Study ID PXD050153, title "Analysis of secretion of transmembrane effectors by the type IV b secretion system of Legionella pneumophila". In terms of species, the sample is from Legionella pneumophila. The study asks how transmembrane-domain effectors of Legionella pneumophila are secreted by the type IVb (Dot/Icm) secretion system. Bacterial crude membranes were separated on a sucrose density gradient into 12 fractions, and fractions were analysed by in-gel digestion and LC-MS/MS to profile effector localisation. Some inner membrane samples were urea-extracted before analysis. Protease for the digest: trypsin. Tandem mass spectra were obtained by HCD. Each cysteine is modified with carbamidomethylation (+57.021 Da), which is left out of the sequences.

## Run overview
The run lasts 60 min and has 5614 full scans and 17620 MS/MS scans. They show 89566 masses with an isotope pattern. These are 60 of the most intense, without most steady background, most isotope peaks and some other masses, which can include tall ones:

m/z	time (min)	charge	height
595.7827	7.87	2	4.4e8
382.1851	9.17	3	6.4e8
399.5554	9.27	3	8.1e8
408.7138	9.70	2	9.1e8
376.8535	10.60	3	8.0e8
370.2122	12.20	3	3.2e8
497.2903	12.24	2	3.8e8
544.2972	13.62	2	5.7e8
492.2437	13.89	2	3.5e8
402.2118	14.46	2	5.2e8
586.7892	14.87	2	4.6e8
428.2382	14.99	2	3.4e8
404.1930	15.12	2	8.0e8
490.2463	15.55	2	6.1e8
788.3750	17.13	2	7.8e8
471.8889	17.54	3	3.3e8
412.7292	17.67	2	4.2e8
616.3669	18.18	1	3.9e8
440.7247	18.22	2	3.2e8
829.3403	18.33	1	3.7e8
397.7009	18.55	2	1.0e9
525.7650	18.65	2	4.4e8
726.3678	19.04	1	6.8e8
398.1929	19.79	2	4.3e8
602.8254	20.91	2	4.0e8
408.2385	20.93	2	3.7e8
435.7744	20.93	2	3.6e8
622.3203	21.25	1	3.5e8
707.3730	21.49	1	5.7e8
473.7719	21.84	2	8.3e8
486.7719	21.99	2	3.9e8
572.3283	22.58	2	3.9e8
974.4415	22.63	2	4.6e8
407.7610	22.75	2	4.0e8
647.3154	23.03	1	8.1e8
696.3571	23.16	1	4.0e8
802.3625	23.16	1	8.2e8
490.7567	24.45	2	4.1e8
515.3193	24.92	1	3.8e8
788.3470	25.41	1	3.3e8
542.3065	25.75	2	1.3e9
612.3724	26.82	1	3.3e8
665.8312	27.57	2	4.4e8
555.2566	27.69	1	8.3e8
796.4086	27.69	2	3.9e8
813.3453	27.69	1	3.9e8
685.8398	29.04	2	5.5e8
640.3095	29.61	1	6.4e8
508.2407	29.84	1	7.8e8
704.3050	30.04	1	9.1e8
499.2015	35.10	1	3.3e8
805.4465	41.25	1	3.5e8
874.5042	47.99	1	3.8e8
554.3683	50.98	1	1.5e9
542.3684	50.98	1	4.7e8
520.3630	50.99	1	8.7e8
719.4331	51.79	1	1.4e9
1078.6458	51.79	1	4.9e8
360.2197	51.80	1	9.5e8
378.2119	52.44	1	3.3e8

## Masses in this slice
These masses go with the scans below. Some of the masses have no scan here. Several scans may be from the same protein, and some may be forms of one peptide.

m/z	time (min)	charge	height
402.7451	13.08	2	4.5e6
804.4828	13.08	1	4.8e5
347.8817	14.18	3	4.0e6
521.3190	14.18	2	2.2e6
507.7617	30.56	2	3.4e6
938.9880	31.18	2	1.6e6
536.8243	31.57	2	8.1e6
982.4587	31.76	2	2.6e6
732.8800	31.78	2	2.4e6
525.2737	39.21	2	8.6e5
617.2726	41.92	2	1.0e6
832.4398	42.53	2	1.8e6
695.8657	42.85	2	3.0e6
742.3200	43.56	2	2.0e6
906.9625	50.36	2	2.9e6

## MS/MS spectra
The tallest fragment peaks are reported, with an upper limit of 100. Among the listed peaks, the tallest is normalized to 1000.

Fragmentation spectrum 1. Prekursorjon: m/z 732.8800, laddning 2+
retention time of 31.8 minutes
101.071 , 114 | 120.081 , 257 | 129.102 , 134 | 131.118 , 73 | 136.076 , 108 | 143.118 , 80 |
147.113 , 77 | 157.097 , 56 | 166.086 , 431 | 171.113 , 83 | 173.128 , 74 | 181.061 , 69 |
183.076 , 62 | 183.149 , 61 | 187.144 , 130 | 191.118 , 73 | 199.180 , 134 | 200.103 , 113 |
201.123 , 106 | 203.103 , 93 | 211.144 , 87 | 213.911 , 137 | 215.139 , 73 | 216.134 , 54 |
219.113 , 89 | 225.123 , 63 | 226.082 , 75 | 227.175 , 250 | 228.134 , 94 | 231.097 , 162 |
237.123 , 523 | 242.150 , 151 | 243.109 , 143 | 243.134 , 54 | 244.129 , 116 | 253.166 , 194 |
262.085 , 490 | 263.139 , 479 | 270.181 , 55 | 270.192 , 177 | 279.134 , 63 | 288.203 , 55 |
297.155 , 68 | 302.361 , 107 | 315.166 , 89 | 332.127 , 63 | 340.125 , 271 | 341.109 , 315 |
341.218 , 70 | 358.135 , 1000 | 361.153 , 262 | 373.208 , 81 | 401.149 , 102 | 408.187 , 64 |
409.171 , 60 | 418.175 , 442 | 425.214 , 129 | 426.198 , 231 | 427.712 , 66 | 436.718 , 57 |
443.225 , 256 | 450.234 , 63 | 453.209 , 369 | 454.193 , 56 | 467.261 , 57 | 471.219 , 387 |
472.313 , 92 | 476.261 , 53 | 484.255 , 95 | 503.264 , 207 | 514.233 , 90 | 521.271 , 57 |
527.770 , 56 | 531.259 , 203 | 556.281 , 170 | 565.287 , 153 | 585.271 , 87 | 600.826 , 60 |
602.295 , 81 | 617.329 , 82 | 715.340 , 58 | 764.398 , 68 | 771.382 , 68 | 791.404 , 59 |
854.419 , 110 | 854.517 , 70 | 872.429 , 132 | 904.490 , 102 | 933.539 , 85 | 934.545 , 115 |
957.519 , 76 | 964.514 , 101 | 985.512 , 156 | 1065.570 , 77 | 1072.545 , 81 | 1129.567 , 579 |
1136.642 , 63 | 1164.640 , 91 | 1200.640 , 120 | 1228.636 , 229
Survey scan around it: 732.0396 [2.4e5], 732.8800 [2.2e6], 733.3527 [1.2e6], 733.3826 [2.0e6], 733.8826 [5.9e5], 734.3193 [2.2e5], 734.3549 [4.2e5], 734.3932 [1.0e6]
Putative peptide: IRPGM[+15.9949]EATISGVAF
Certainty: 0.99
Protein: HlyD family efflux transporter periplasmic adaptor subunit (JBJ86_03650, A0AAN5PF27)
Peaks accounted for: {"F immonium": 120.081, "y1": 166.086, "y2-H2O": 219.113, "int(GVA)": 228.134, "y2": 237.123, "int(SGV)": 244.129, "b2-NH3": 253.166, "b2": 270.192, "int(SGVA)": 315.166, "int(ATIS)": 373.208, "b8-H2O++": 427.712, "b8++": 436.718, "b9-H2O++": 484.255, "b10-H2O++": 527.770, "b11-H2O++": 556.281, "b11++": 565.287, "b7": 771.382, "b8-H2O": 854.419, "b8": 872.429, "a9": 957.519, "b9": 985.512, "b11-CH4SO": 1065.570, "b10": 1072.545, "b11": 1129.567, "b12-CH4SO": 1164.640, "a12": 1200.640, "b12": 1228.636}

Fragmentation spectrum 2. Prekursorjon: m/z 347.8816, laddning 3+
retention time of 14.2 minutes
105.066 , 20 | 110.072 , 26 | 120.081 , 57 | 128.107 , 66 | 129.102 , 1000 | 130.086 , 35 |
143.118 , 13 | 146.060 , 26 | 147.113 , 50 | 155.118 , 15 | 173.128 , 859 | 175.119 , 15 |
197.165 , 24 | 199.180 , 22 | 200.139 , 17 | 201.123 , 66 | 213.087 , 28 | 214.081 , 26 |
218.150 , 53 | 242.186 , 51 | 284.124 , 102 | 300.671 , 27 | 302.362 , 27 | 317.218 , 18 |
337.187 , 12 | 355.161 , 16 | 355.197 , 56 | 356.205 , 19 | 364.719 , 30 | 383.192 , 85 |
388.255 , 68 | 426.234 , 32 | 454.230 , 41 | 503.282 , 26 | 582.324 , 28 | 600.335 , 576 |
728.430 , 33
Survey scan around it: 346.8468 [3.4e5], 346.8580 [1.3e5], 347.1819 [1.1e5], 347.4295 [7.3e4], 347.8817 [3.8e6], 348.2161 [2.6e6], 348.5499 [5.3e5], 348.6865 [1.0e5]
Putative peptide: SIIKPDAVAK
Certainty: 0.99
Protein: Nucleoside diphosphate kinase (ndk, Q5ZV92)
Peaks accounted for: {"y1-H2O": 129.102, "y1-NH3": 130.086, "y1": 147.113, "a2": 173.128, "y2-H2O": 200.139, "b2": 201.123, "int(PD)": 213.087, "y2": 218.150, "int(IK)": 242.186, "int(PDA)": 284.124, "y6++": 300.671, "y3": 317.218, "y7-NH3++": 356.205, "y7++": 364.719, "int(PDAV)": 383.192, "y4": 388.255, "int(PDAVA)": 454.230, "y5": 503.282, "y6-H2O": 582.324, "y6": 600.335, "y7": 728.430}

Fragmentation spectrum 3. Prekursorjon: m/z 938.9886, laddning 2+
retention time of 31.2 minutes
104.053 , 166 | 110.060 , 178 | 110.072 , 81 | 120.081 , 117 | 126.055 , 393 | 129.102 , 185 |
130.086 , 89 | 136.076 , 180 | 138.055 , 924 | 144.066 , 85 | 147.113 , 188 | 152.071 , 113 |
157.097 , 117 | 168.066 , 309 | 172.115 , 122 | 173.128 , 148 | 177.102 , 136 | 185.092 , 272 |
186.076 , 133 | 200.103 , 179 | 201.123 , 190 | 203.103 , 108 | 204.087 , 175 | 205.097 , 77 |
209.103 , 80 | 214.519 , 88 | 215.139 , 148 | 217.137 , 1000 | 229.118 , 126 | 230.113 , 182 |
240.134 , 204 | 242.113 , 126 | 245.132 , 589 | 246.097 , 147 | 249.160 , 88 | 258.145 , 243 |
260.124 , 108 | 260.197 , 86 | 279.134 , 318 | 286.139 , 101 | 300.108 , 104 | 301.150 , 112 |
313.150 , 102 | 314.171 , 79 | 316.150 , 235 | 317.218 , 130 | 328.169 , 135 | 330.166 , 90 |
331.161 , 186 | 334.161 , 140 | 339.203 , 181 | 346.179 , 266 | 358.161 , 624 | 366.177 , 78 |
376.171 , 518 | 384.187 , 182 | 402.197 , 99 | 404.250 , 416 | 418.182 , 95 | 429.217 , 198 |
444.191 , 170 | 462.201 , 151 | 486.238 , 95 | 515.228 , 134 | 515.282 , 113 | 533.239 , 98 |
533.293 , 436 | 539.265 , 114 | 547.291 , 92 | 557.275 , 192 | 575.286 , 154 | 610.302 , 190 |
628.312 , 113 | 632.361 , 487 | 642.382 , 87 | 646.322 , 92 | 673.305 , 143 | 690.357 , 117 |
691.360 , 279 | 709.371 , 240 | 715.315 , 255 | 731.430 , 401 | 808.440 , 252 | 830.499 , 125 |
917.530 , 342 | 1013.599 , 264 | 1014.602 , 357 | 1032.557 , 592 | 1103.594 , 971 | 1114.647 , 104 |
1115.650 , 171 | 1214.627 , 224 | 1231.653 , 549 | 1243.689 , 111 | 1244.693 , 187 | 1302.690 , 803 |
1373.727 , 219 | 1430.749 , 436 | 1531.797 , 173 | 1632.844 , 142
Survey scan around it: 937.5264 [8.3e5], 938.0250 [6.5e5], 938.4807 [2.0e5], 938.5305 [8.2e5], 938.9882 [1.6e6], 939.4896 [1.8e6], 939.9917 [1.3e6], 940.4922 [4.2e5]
Putative peptide: MITTGAAQADSVVVESGLK
Certainty: 0.99
Protein: HlyD family efflux transporter periplasmic adaptor subunit (JBJ86_03650, A0AAN5PF27)
Peaks accounted for: {"M immonium": 104.053, "y1-H2O": 129.102, "y1-NH3": 130.086, "y1": 147.113, "int(TT-H2O)": 185.092, "int(AQ)": 200.103, "int(VE-CO)": 201.123, "int(TT)": 203.103, "int(IT)": 215.139, "a2": 217.137, "int(VE)": 229.118, "int(TGA)": 230.113, "int(SGL-H2O)": 240.134, "int(TTG-H2O)": 242.113, "b2": 245.132, "int(SGL)": 258.145, "int(TTG)": 260.124, "y2": 260.197, "int(TGAA)": 301.150, "int(VES)": 316.150, "y3": 317.218, "b3-H2O": 328.169, "int(TTGA)": 331.161, "b3": 346.179, "y4": 404.250, "b4-H2O": 429.217, "b5-H2O": 486.238, "y5-H2O": 515.282, "y5": 533.293, "a6": 547.291, "b6-H2O": 557.275, "b6": 575.286, "b7-H2O": 628.312, "y6": 632.361, "b7": 646.322, "y7": 731.430, "y8": 830.499, "y9": 917.530, "y10": 1032.557, "y11": 1103.594, "y12-NH3": 1214.627, "y12": 1231.653, "y13": 1302.690, "y14": 1373.727, "y15": 1430.749, "y16": 1531.797, "y17": 1632.844}

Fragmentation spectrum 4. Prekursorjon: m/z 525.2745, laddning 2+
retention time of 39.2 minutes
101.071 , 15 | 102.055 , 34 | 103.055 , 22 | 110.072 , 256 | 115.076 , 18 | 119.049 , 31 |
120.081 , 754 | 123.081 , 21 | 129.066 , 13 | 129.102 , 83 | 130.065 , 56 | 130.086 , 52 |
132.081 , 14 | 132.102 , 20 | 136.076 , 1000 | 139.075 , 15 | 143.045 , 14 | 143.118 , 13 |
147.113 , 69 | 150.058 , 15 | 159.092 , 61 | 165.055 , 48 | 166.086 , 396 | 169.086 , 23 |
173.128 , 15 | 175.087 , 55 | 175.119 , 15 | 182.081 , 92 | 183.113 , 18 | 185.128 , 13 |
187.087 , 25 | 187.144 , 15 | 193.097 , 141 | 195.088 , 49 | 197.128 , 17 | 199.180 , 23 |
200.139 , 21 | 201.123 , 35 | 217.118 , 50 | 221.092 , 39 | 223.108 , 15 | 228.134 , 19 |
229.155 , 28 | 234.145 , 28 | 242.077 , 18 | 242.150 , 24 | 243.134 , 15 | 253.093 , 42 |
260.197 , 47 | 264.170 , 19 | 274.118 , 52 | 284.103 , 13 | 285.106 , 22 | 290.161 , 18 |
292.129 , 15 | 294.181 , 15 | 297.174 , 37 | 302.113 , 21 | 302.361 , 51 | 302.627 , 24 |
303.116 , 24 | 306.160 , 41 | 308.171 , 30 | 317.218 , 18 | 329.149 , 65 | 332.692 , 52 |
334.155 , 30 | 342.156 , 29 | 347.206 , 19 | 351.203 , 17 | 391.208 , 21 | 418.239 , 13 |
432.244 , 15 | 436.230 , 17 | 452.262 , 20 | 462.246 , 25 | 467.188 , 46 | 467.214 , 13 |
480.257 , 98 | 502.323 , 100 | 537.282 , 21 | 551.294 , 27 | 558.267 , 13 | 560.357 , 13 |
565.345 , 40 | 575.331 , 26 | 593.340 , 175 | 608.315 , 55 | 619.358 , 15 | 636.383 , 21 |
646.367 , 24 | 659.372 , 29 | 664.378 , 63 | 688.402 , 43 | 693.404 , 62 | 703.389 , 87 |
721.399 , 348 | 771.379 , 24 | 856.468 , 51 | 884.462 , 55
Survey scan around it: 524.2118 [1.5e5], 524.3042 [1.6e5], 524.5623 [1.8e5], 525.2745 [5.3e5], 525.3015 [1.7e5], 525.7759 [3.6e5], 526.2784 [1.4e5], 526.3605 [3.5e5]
Putative peptide: HGITALAGYF
Certainty: 0.99
Protein: Phosphatidylserine decarboxylase proenzyme (psd, Q5ZRA9)
Peaks accounted for: {"int(AG-CO)": 101.071, "H immonium": 110.072, "F immonium": 120.081, "int(AG)": 129.066, "Y immonium": 136.076, "y1": 166.086, "int(AL)": 185.128, "int(GY-CO)": 193.097, "b2": 195.088, "int(GY)": 221.092, "int(LAG)": 242.150, "b3-H2O": 290.161, "int(AGY)": 292.129, "b6++": 297.174, "b3": 308.171, "y2": 329.149, "b7++": 332.692, "b4-H2O": 391.208, "a5": 452.262, "b5-H2O": 462.246, "b5": 480.257, "a6": 565.345, "b6-H2O": 575.331, "b6": 593.340, "a7": 636.383, "b7-H2O": 646.367, "b7": 664.378, "a8": 693.404, "b8-H2O": 703.389, "b8": 721.399, "a9": 856.468, "b9": 884.462}

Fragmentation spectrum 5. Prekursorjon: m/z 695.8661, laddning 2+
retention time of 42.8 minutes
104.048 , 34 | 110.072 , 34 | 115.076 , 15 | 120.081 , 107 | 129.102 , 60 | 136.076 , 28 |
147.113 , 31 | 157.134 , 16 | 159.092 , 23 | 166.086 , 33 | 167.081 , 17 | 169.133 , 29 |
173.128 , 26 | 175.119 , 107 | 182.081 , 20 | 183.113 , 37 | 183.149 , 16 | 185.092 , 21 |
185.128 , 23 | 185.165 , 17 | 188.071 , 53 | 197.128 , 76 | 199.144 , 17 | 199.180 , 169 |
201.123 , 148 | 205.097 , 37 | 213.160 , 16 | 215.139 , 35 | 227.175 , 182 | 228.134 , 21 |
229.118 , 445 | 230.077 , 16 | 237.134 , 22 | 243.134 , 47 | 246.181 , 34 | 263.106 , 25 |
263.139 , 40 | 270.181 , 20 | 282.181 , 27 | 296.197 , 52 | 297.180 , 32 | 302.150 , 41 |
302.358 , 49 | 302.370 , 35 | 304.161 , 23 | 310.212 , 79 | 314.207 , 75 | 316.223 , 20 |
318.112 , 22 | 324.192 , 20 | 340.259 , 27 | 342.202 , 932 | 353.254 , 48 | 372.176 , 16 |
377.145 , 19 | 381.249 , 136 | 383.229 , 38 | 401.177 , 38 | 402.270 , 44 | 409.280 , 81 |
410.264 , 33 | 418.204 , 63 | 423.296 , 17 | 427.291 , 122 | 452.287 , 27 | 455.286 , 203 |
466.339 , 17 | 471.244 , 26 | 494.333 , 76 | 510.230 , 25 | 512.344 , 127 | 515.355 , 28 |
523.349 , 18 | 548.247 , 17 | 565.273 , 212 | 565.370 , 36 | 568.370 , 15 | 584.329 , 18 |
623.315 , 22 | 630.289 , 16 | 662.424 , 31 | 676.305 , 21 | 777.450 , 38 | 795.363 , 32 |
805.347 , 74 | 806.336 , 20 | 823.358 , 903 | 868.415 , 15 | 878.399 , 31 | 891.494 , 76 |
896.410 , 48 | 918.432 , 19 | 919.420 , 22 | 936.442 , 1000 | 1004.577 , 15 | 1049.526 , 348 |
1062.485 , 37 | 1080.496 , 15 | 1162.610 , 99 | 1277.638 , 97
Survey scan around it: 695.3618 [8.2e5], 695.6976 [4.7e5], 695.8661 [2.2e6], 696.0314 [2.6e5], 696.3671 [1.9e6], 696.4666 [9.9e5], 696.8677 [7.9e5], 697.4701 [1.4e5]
Putative peptide: IDLLIEEFNER
Certainty: 0.99
Protein: Dot/Icm T4SS effector Lem24 (lem24, A0A131MW79)
Peaks accounted for: {"F immonium": 120.081, "y1": 175.119, "int(LL-CO)": 199.180, "a2": 201.123, "int(IE-CO)": 215.139, "int(LL)": 227.175, "b2": 229.118, "int(IE)": 243.134, "y2": 304.161, "a3": 314.207, "b3-H2O": 324.192, "int(LLI)": 340.259, "b3": 342.202, "int(IEE)": 372.176, "y3-NH3": 401.177, "y3": 418.204, "a4": 427.291, "b4": 455.286, "y4-NH3": 548.247, "y4": 565.273, "b5": 568.370, "y5-H2O": 676.305, "y6-H2O": 805.347, "y6-NH3": 806.336, "y6": 823.358, "y7-H2O": 918.432, "y7-NH3": 919.420, "y7": 936.442, "y8": 1049.526, "y9": 1162.610, "y10": 1277.638}

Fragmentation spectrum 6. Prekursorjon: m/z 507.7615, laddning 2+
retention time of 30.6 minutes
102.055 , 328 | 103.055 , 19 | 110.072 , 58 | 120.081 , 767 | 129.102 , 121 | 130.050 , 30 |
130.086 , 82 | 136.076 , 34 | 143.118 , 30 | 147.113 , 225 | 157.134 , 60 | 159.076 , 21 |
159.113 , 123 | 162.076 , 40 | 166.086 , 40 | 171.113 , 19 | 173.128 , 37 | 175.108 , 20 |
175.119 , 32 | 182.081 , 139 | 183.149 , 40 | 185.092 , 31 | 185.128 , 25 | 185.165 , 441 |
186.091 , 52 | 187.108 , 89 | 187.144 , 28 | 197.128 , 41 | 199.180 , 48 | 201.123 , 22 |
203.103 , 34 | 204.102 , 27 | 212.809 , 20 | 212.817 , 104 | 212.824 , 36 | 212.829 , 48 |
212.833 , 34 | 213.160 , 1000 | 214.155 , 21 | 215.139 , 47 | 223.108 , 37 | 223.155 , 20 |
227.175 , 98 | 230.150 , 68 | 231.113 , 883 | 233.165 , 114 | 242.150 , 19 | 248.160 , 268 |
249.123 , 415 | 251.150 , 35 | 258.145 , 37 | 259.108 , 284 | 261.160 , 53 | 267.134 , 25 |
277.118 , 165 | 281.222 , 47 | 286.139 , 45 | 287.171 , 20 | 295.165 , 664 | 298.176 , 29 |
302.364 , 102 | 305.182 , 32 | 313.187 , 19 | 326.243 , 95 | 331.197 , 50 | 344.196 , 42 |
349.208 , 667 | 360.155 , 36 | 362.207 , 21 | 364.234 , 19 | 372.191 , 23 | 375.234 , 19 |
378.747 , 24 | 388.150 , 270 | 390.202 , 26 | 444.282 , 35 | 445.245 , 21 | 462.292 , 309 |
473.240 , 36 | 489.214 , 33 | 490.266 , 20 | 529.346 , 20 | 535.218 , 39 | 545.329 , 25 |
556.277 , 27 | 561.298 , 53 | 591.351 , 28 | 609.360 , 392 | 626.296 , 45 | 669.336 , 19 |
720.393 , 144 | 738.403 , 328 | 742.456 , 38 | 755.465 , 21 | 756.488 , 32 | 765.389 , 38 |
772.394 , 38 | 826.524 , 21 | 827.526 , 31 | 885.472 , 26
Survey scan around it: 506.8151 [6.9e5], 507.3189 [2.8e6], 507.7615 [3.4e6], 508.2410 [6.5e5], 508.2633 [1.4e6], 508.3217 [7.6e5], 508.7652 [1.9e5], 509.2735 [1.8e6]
Putative peptide: EFEFITTK
Certainty: 0.99
Protein: Dot/Icm T4SS effector Lem24 (lem24, A0A131MW79)
Peaks accounted for: {"a1": 102.055, "F immonium": 120.081, "y1-H2O": 129.102, "y1-NH3": 130.086, "y1": 147.113, "int(TT-CO)": 175.108, "int(TT-H2O)": 185.092, "int(IT-CO)": 187.144, "int(IT-H2O)": 197.128, "int(TT)": 203.103, "int(IT)": 215.139, "y2-H2O": 230.150, "int(FI-CO)": 233.165, "y2": 248.160, "a2": 249.123, "b2-H2O": 259.108, "int(FI)": 261.160, "b2": 277.118, "y5++": 305.182, "y3-H2O": 331.197, "int(FIT-H2O)": 344.196, "y3": 349.208, "int(FIT)": 362.207, "int(EFI-H2O)": 372.191, "b3-H2O": 388.150, "int(EFI)": 390.202, "y4-H2O": 444.282, "y4": 462.292, "b4-H2O": 535.218, "y5-H2O": 591.351, "y5": 609.360, "y6-H2O": 720.393, "y6": 738.403, "y7": 885.472}

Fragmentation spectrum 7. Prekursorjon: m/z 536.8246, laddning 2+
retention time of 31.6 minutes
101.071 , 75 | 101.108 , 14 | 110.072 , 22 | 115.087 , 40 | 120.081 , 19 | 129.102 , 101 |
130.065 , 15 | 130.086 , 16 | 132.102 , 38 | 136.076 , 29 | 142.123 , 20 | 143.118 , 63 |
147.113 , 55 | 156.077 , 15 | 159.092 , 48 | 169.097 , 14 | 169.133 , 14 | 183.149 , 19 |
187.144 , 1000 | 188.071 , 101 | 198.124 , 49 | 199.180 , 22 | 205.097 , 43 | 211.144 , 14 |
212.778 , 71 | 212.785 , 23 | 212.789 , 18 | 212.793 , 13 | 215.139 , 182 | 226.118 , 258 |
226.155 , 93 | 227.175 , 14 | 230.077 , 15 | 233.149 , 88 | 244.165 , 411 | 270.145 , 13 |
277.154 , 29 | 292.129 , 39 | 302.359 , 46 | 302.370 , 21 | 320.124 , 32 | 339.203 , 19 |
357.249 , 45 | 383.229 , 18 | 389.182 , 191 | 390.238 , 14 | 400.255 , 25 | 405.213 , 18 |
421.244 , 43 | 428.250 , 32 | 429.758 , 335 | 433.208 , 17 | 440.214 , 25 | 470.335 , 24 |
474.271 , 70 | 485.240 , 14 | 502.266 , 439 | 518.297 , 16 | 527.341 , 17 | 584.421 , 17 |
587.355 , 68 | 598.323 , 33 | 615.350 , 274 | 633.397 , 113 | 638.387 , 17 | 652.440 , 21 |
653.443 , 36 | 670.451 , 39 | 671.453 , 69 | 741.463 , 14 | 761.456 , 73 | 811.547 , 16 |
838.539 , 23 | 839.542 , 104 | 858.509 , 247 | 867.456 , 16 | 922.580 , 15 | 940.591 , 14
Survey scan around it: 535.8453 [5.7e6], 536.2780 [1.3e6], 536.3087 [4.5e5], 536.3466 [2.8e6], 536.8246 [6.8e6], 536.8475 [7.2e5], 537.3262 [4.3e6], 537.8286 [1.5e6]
Putative peptide: TLPQYLIPK
Certainty: 0.99
Protein: Phosphatidylserine decarboxylase proenzyme (psd, Q5ZRA9)
Peaks accounted for: {"Q immonium": 101.071, "K immonium": 101.108, "y1-H2O": 129.102, "y1-NH3": 130.086, "Y immonium": 136.076, "y1": 147.113, "int(LP-CO)": 183.149, "a2": 187.144, "int(PQ-CO)": 198.124, "int(LI-CO)": 199.180, "int(LP)": 211.144, "b2": 215.139, "int(PQ)": 226.118, "y2-H2O": 226.155, "int(LI)": 227.175, "y2": 244.165, "int(YL)": 277.154, "int(QY)": 292.129, "int(LPQ)": 339.203, "y3": 357.249, "int(PQY)": 389.182, "int(YLI)": 390.238, "int(QYL)": 405.213, "y7-NH3++": 421.244, "y7++": 429.758, "y4": 470.335, "int(LPQY)": 502.266, "int(QYLI)": 518.297, "int(PQYLI)": 615.350, "y5": 633.397, "y6": 761.456, "y7": 858.509}

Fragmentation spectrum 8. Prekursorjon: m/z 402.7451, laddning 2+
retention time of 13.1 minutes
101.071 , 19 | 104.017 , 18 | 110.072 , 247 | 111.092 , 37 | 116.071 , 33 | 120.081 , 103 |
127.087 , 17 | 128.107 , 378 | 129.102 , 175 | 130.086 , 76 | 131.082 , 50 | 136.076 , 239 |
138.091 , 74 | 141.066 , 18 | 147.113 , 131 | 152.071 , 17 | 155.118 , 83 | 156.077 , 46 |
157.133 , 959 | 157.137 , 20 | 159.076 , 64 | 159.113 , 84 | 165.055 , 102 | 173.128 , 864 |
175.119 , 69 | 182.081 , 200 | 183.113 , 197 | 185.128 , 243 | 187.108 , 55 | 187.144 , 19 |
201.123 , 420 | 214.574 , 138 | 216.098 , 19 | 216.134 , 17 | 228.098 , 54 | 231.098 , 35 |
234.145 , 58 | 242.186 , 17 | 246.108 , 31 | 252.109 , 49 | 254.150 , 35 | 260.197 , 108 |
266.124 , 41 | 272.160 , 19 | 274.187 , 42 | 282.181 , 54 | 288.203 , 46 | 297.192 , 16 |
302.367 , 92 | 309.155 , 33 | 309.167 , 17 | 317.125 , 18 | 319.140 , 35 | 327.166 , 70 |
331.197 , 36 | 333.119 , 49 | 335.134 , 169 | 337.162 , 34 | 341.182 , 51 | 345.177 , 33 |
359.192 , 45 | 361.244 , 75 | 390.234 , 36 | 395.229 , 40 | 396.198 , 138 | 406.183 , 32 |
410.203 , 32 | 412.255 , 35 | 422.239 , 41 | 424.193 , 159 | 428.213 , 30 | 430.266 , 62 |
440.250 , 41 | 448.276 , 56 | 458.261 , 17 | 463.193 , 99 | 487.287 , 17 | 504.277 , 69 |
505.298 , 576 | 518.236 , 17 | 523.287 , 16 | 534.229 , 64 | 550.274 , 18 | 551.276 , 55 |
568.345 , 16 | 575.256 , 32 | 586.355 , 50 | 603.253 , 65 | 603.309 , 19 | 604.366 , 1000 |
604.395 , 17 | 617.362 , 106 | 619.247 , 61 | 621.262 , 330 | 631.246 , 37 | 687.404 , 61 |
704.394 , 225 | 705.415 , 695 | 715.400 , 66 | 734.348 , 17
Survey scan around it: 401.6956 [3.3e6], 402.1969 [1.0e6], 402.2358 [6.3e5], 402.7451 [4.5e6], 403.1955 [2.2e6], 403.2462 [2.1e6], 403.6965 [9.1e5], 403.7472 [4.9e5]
Putative peptide: VTVGSTIK
Certainty: 0.99
Protein: HlyD family efflux transporter periplasmic adaptor subunit (JBJ86_03650, A0AAN5PF27)
Peaks accounted for: {"y1-H2O": 129.102, "y1-NH3": 130.086, "y1": 147.113, "a2": 173.128, "b2-H2O": 183.113, "b2": 201.123, "int(GST-H2O)": 228.098, "y2-H2O": 242.186, "int(GST)": 246.108, "y2": 260.197, "b3-H2O": 282.181, "int(TVGS)": 345.177, "int(GSTI)": 359.192, "y3": 361.244, "y4-H2O": 430.266, "y4": 448.276, "y5-H2O": 487.287, "y5": 505.298, "y6-H2O": 586.355, "y6": 604.366, "y7-H2O": 687.404, "y7": 705.415}

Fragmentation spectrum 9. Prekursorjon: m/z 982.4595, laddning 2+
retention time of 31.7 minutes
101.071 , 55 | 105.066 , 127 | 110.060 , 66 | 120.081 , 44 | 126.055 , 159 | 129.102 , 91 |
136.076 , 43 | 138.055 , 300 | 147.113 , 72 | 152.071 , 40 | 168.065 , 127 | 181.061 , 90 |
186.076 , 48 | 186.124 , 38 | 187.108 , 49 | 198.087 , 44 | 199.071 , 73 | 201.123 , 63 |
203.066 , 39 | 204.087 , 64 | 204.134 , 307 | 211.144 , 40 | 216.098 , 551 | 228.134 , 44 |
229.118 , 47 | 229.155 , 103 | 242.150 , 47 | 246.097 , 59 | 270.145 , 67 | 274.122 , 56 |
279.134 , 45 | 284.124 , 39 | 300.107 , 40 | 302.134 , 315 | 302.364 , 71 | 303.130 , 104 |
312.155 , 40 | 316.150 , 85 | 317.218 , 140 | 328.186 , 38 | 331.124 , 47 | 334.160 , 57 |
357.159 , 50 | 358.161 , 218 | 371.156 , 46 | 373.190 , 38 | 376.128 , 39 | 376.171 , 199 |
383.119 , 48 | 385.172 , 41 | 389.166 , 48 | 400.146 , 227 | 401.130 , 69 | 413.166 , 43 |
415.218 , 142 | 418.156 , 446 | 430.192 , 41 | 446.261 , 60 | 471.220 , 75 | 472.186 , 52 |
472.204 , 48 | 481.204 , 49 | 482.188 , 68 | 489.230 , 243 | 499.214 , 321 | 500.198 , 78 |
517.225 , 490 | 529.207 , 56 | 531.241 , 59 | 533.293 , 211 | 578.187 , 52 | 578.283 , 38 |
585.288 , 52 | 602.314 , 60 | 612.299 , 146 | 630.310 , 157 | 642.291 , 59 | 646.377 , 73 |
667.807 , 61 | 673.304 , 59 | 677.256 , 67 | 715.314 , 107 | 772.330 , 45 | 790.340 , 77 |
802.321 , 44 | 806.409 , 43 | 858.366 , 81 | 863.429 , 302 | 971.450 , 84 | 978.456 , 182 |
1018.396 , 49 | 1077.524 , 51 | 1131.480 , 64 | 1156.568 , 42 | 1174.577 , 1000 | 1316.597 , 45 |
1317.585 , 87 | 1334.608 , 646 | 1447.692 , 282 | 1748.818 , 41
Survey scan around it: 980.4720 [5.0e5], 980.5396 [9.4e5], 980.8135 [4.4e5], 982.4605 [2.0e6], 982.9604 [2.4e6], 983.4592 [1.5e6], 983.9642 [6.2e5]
Putative peptide: SQSDVICPVDGCISEIGK
Certainty: 0.99
Protein: Phosphatidylserine decarboxylase proenzyme (psd, Q5ZRA9)
Peaks accounted for: {"Q immonium": 101.071, "y1-H2O": 129.102, "y1": 147.113, "y2-H2O": 186.124, "y2-NH3": 187.108, "b2-H2O": 198.087, "b2-NH3": 199.071, "int(IS)": 201.123, "int(SD)": 203.066, "y2": 204.134, "b2": 216.098, "int(IC)": 274.122, "int(SDV-H2O)": 284.124, "int(SDV)": 302.134, "b3": 303.130, "int(PVD)": 312.155, "y3": 317.218, "int(DVI)": 328.186, "int(QSD)": 331.124, "int(CPV)": 357.159, "int(VIC)": 373.190, "b4-H2O": 400.146, "b4-NH3": 401.130, "int(SDVI)": 415.218, "b4": 418.156, "int(QSDV)": 430.192, "y4": 446.261, "int(CPVD)": 472.186, "a5": 489.230, "b5-H2O": 499.214, "b5-NH3": 500.198, "b5": 517.225, "int(PVDGC)": 529.207, "y5": 533.293, "a6": 602.314, "b6-H2O": 612.299, "b6": 630.310, "int(PVDGCI)": 642.291, "y6": 646.377, "y12++": 667.807, "b7-H2O": 772.330, "b7": 790.340, "y7": 806.409, "y8": 863.429, "y9": 978.456, "y10": 1077.524, "y11-H2O": 1156.568, "y11": 1174.577, "y12-H2O": 1316.597, "y12-NH3": 1317.585, "y12": 1334.608, "y13": 1447.692, "y16": 1748.818}

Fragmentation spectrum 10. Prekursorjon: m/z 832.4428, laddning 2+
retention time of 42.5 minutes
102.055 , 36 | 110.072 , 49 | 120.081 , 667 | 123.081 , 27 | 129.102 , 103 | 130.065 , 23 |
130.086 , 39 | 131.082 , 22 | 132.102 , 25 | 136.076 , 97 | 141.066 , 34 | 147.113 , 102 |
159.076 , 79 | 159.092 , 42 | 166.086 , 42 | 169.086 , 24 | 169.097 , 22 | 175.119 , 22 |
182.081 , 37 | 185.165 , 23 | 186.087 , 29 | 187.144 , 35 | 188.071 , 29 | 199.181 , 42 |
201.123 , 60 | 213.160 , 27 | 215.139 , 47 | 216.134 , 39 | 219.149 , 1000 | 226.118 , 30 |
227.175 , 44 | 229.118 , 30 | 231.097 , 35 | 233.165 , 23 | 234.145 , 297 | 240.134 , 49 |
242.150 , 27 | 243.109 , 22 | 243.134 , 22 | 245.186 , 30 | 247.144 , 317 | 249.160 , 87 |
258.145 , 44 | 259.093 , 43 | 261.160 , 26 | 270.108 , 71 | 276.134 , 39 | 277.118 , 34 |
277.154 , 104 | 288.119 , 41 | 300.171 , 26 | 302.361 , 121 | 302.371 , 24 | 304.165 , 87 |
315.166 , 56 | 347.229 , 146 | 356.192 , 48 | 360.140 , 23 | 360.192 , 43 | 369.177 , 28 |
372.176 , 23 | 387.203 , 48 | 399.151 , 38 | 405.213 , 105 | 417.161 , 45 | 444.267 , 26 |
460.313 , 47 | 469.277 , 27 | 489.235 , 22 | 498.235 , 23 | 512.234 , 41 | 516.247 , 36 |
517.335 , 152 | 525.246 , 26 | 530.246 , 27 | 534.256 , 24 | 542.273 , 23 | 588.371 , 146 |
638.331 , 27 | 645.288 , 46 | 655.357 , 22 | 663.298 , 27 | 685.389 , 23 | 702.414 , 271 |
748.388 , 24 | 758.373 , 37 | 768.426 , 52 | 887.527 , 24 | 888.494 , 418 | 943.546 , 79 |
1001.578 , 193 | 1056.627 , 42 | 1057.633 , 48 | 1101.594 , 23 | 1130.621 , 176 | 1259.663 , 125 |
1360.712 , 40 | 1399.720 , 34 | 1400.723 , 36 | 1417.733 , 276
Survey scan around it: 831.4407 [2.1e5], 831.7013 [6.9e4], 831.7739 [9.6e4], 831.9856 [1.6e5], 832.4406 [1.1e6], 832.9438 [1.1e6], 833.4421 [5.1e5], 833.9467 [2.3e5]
Putative peptide: FVGTEELWNAGLISK
Certainty: 0.99
Protein: HlyD family efflux transporter periplasmic adaptor subunit (JBJ86_03650, A0AAN5PF27)
Peaks accounted for: {"E immonium": 102.055, "F immonium": 120.081, "y1-H2O": 129.102, "y1-NH3": 130.086, "int(GT-CO)": 131.082, "int(GT-H2O)": 141.066, "y1": 147.113, "int(GT)": 159.076, "W immonium": 159.092, "int(NA)": 186.087, "int(LI-CO)": 199.181, "int(IS)": 201.123, "int(EL-CO)": 215.139, "y2-H2O": 216.134, "a2": 219.149, "int(LI)": 227.175, "int(TE)": 231.097, "y2": 234.145, "int(VGT-H2O)": 240.134, "int(AGL)": 242.150, "int(NAG)": 243.109, "int(EL)": 243.134, "b2": 247.144, "int(VGT)": 258.145, "int(EE)": 259.093, "int(GTE-H2O)": 270.108, "int(GTE)": 288.119, "int(LW)": 300.171, "b3": 304.165, "y3": 347.229, "int(NAGL)": 356.192, "int(TEE)": 360.140, "int(EEL)": 372.176, "b4-H2O": 387.203, "b4": 405.213, "int(GTEE)": 417.161, "y4": 460.313, "b5-H2O": 516.247, "y5": 517.335, "b5": 534.256, "y6": 588.371, "b6-H2O": 645.288, "b6": 663.298, "y7-NH3": 685.389, "y7": 702.414, "b7-H2O": 758.373, "y8": 888.494, "y9": 1001.578, "y10": 1130.621, "y11": 1259.663, "y12": 1360.712, "y13-H2O": 1399.720, "y13-H2O isotope": 1400.723, "y13": 1417.733}

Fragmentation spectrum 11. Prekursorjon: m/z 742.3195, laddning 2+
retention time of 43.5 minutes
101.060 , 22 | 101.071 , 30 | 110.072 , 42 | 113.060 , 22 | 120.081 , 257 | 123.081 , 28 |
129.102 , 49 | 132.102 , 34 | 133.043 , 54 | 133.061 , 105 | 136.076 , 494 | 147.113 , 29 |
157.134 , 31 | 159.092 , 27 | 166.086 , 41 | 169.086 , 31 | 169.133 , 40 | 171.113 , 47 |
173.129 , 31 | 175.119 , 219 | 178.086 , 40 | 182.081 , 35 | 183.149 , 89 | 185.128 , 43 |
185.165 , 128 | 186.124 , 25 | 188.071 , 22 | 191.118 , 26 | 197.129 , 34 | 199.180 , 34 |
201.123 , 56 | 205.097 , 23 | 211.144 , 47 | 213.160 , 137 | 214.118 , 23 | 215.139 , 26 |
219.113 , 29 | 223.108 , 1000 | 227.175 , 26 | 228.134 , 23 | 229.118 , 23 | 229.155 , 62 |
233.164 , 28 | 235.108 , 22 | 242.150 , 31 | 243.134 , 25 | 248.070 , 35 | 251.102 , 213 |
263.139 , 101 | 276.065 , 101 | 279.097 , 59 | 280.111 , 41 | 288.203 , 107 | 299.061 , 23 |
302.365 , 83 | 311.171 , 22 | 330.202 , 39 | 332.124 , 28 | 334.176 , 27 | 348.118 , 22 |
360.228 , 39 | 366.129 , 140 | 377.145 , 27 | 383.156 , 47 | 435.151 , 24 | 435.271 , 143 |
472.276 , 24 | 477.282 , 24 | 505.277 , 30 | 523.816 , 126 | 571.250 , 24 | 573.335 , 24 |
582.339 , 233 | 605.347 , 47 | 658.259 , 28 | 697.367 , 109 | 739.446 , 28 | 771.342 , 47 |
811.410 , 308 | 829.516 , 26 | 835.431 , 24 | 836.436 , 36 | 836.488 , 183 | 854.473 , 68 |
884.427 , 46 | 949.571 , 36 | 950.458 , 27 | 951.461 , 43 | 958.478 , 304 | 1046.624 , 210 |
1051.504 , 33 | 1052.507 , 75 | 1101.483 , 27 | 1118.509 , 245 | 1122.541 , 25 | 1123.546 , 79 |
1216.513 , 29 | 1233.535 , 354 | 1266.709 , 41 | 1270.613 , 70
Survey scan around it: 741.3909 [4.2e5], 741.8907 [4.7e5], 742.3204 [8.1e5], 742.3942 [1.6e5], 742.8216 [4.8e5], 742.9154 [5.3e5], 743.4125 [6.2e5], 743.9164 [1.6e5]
Putative peptide: SYDCFNDFFIR
Certainty: 0.99
Protein: Phosphatidylserine decarboxylase proenzyme (psd, Q5ZRA9)
Peaks accounted for: {"F immonium": 120.081, "C(cam) immonium": 133.043, "Y immonium": 136.076, "y1": 175.119, "a2": 223.108, "int(DC-CO)": 248.070, "b2": 251.102, "int(DC)": 276.065, "int(YD)": 279.097, "y2": 288.203, "b3-H2O": 348.118, "b3": 366.129, "int(FND)": 377.145, "y3": 435.271, "y4": 582.339, "y5": 697.367, "y6": 811.410, "y7": 958.478, "y8-NH3": 1101.483, "y8": 1118.509, "y9-NH3": 1216.513, "y9": 1233.535}

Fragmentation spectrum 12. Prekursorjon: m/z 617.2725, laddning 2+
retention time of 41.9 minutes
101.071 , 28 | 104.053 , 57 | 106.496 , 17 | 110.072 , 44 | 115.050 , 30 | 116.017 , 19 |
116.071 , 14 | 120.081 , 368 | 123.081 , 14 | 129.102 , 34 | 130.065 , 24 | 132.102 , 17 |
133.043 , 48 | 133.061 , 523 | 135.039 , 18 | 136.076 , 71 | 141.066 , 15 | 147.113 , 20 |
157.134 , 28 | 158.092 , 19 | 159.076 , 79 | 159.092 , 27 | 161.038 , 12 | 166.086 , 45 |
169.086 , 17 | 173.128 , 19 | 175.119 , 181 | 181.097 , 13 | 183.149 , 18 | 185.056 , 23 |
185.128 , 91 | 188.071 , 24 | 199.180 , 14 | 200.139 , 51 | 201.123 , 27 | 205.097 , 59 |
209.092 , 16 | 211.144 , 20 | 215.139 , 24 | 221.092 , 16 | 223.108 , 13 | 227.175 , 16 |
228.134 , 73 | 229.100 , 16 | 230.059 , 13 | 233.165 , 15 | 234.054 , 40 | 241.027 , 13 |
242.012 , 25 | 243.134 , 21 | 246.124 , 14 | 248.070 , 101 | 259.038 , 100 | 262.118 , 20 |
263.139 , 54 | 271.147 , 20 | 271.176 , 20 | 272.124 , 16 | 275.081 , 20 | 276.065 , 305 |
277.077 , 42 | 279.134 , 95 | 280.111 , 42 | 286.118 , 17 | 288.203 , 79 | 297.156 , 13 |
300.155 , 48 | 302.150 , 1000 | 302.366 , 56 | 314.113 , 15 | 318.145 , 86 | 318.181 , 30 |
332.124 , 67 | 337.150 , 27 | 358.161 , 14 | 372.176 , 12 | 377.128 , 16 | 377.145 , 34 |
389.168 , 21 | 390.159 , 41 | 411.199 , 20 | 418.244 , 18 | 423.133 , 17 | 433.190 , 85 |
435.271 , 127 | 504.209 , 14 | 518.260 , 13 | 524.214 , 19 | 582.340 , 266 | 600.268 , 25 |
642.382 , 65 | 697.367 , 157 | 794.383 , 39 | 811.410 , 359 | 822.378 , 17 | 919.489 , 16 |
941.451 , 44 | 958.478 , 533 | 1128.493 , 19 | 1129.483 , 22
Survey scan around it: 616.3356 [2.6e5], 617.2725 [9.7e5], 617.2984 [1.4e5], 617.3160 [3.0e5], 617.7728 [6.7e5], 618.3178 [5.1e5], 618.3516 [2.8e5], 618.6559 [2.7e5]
Compared with scan 11, the neutral mass is about 250.09 Da lighter. The peaks in common include that scan's y1, y2, y3, y4, y5, y6 and y7.
Putative peptide: DCFNDFFIR
Certainty: 0.99
Protein: Phosphatidylserine decarboxylase proenzyme (psd, Q5ZRA9)
Peaks accounted for: {"F immonium": 120.081, "C(cam) immonium": 133.043, "y1-NH3": 158.092, "y1": 175.119, "a2": 248.070, "y2-NH3": 271.176, "b2": 276.065, "y2": 288.203, "int(FND)": 377.145, "y3-NH3": 418.244, "b3": 423.133, "y3": 435.271, "int(FNDF)": 524.214, "y4": 582.340, "y5": 697.367, "y6-NH3": 794.383, "y6": 811.410, "y7-NH3": 941.451, "y7": 958.478}

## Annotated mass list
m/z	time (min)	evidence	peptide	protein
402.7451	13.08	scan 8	VTVGSTIK	HlyD family efflux transporter periplasmic adaptor subunit (A0AAN5PF27)
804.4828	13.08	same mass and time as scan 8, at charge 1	VTVGSTIK	HlyD family efflux transporter periplasmic adaptor subunit (A0AAN5PF27)
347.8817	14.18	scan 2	SIIKPDAVAK	ndk
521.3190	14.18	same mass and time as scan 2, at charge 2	SIIKPDAVAK	ndk
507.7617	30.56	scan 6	EFEFITTK	lem24
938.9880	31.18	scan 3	MITTGAAQADSVVVESGLK	HlyD family efflux transporter periplasmic adaptor subunit (A0AAN5PF27)
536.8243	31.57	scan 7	TLPQYLIPK	psd
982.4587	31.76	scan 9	SQSDVICPVDGCISEIGK	psd
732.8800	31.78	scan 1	IRPGM[+15.9949]EATISGVAF	HlyD family efflux transporter periplasmic adaptor subunit (A0AAN5PF27)
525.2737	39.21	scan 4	HGITALAGYF	psd
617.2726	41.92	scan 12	DCFNDFFIR	psd
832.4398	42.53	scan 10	FVGTEELWNAGLISK	HlyD family efflux transporter periplasmic adaptor subunit (A0AAN5PF27)
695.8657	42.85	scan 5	IDLLIEEFNER	lem24
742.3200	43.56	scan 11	SYDCFNDFFIR	psd
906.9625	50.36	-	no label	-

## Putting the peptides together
- Scans 1, 3, 8 and 10: 4 peptides of HlyD family efflux transporter periplasmic adaptor subunit (JBJ86_03650, A0AAN5PF27). These scans cover residues 117-131, 216-223, 251-264 and 355-373 of its 381 residues.
- Scans 4, 7, 9, 11 and 12: 5 peptides of Phosphatidylserine decarboxylase proenzyme (psd, Q5ZRA9). These scans cover residues 8-26, 60-70 and 80-97 of its 283 residues.
- Scans 5 and 6: 2 peptides of Dot/Icm T4SS effector Lem24 (lem24, A0A131MW79). These scans cover residues 158-165 and 256-266 of its 275 residues.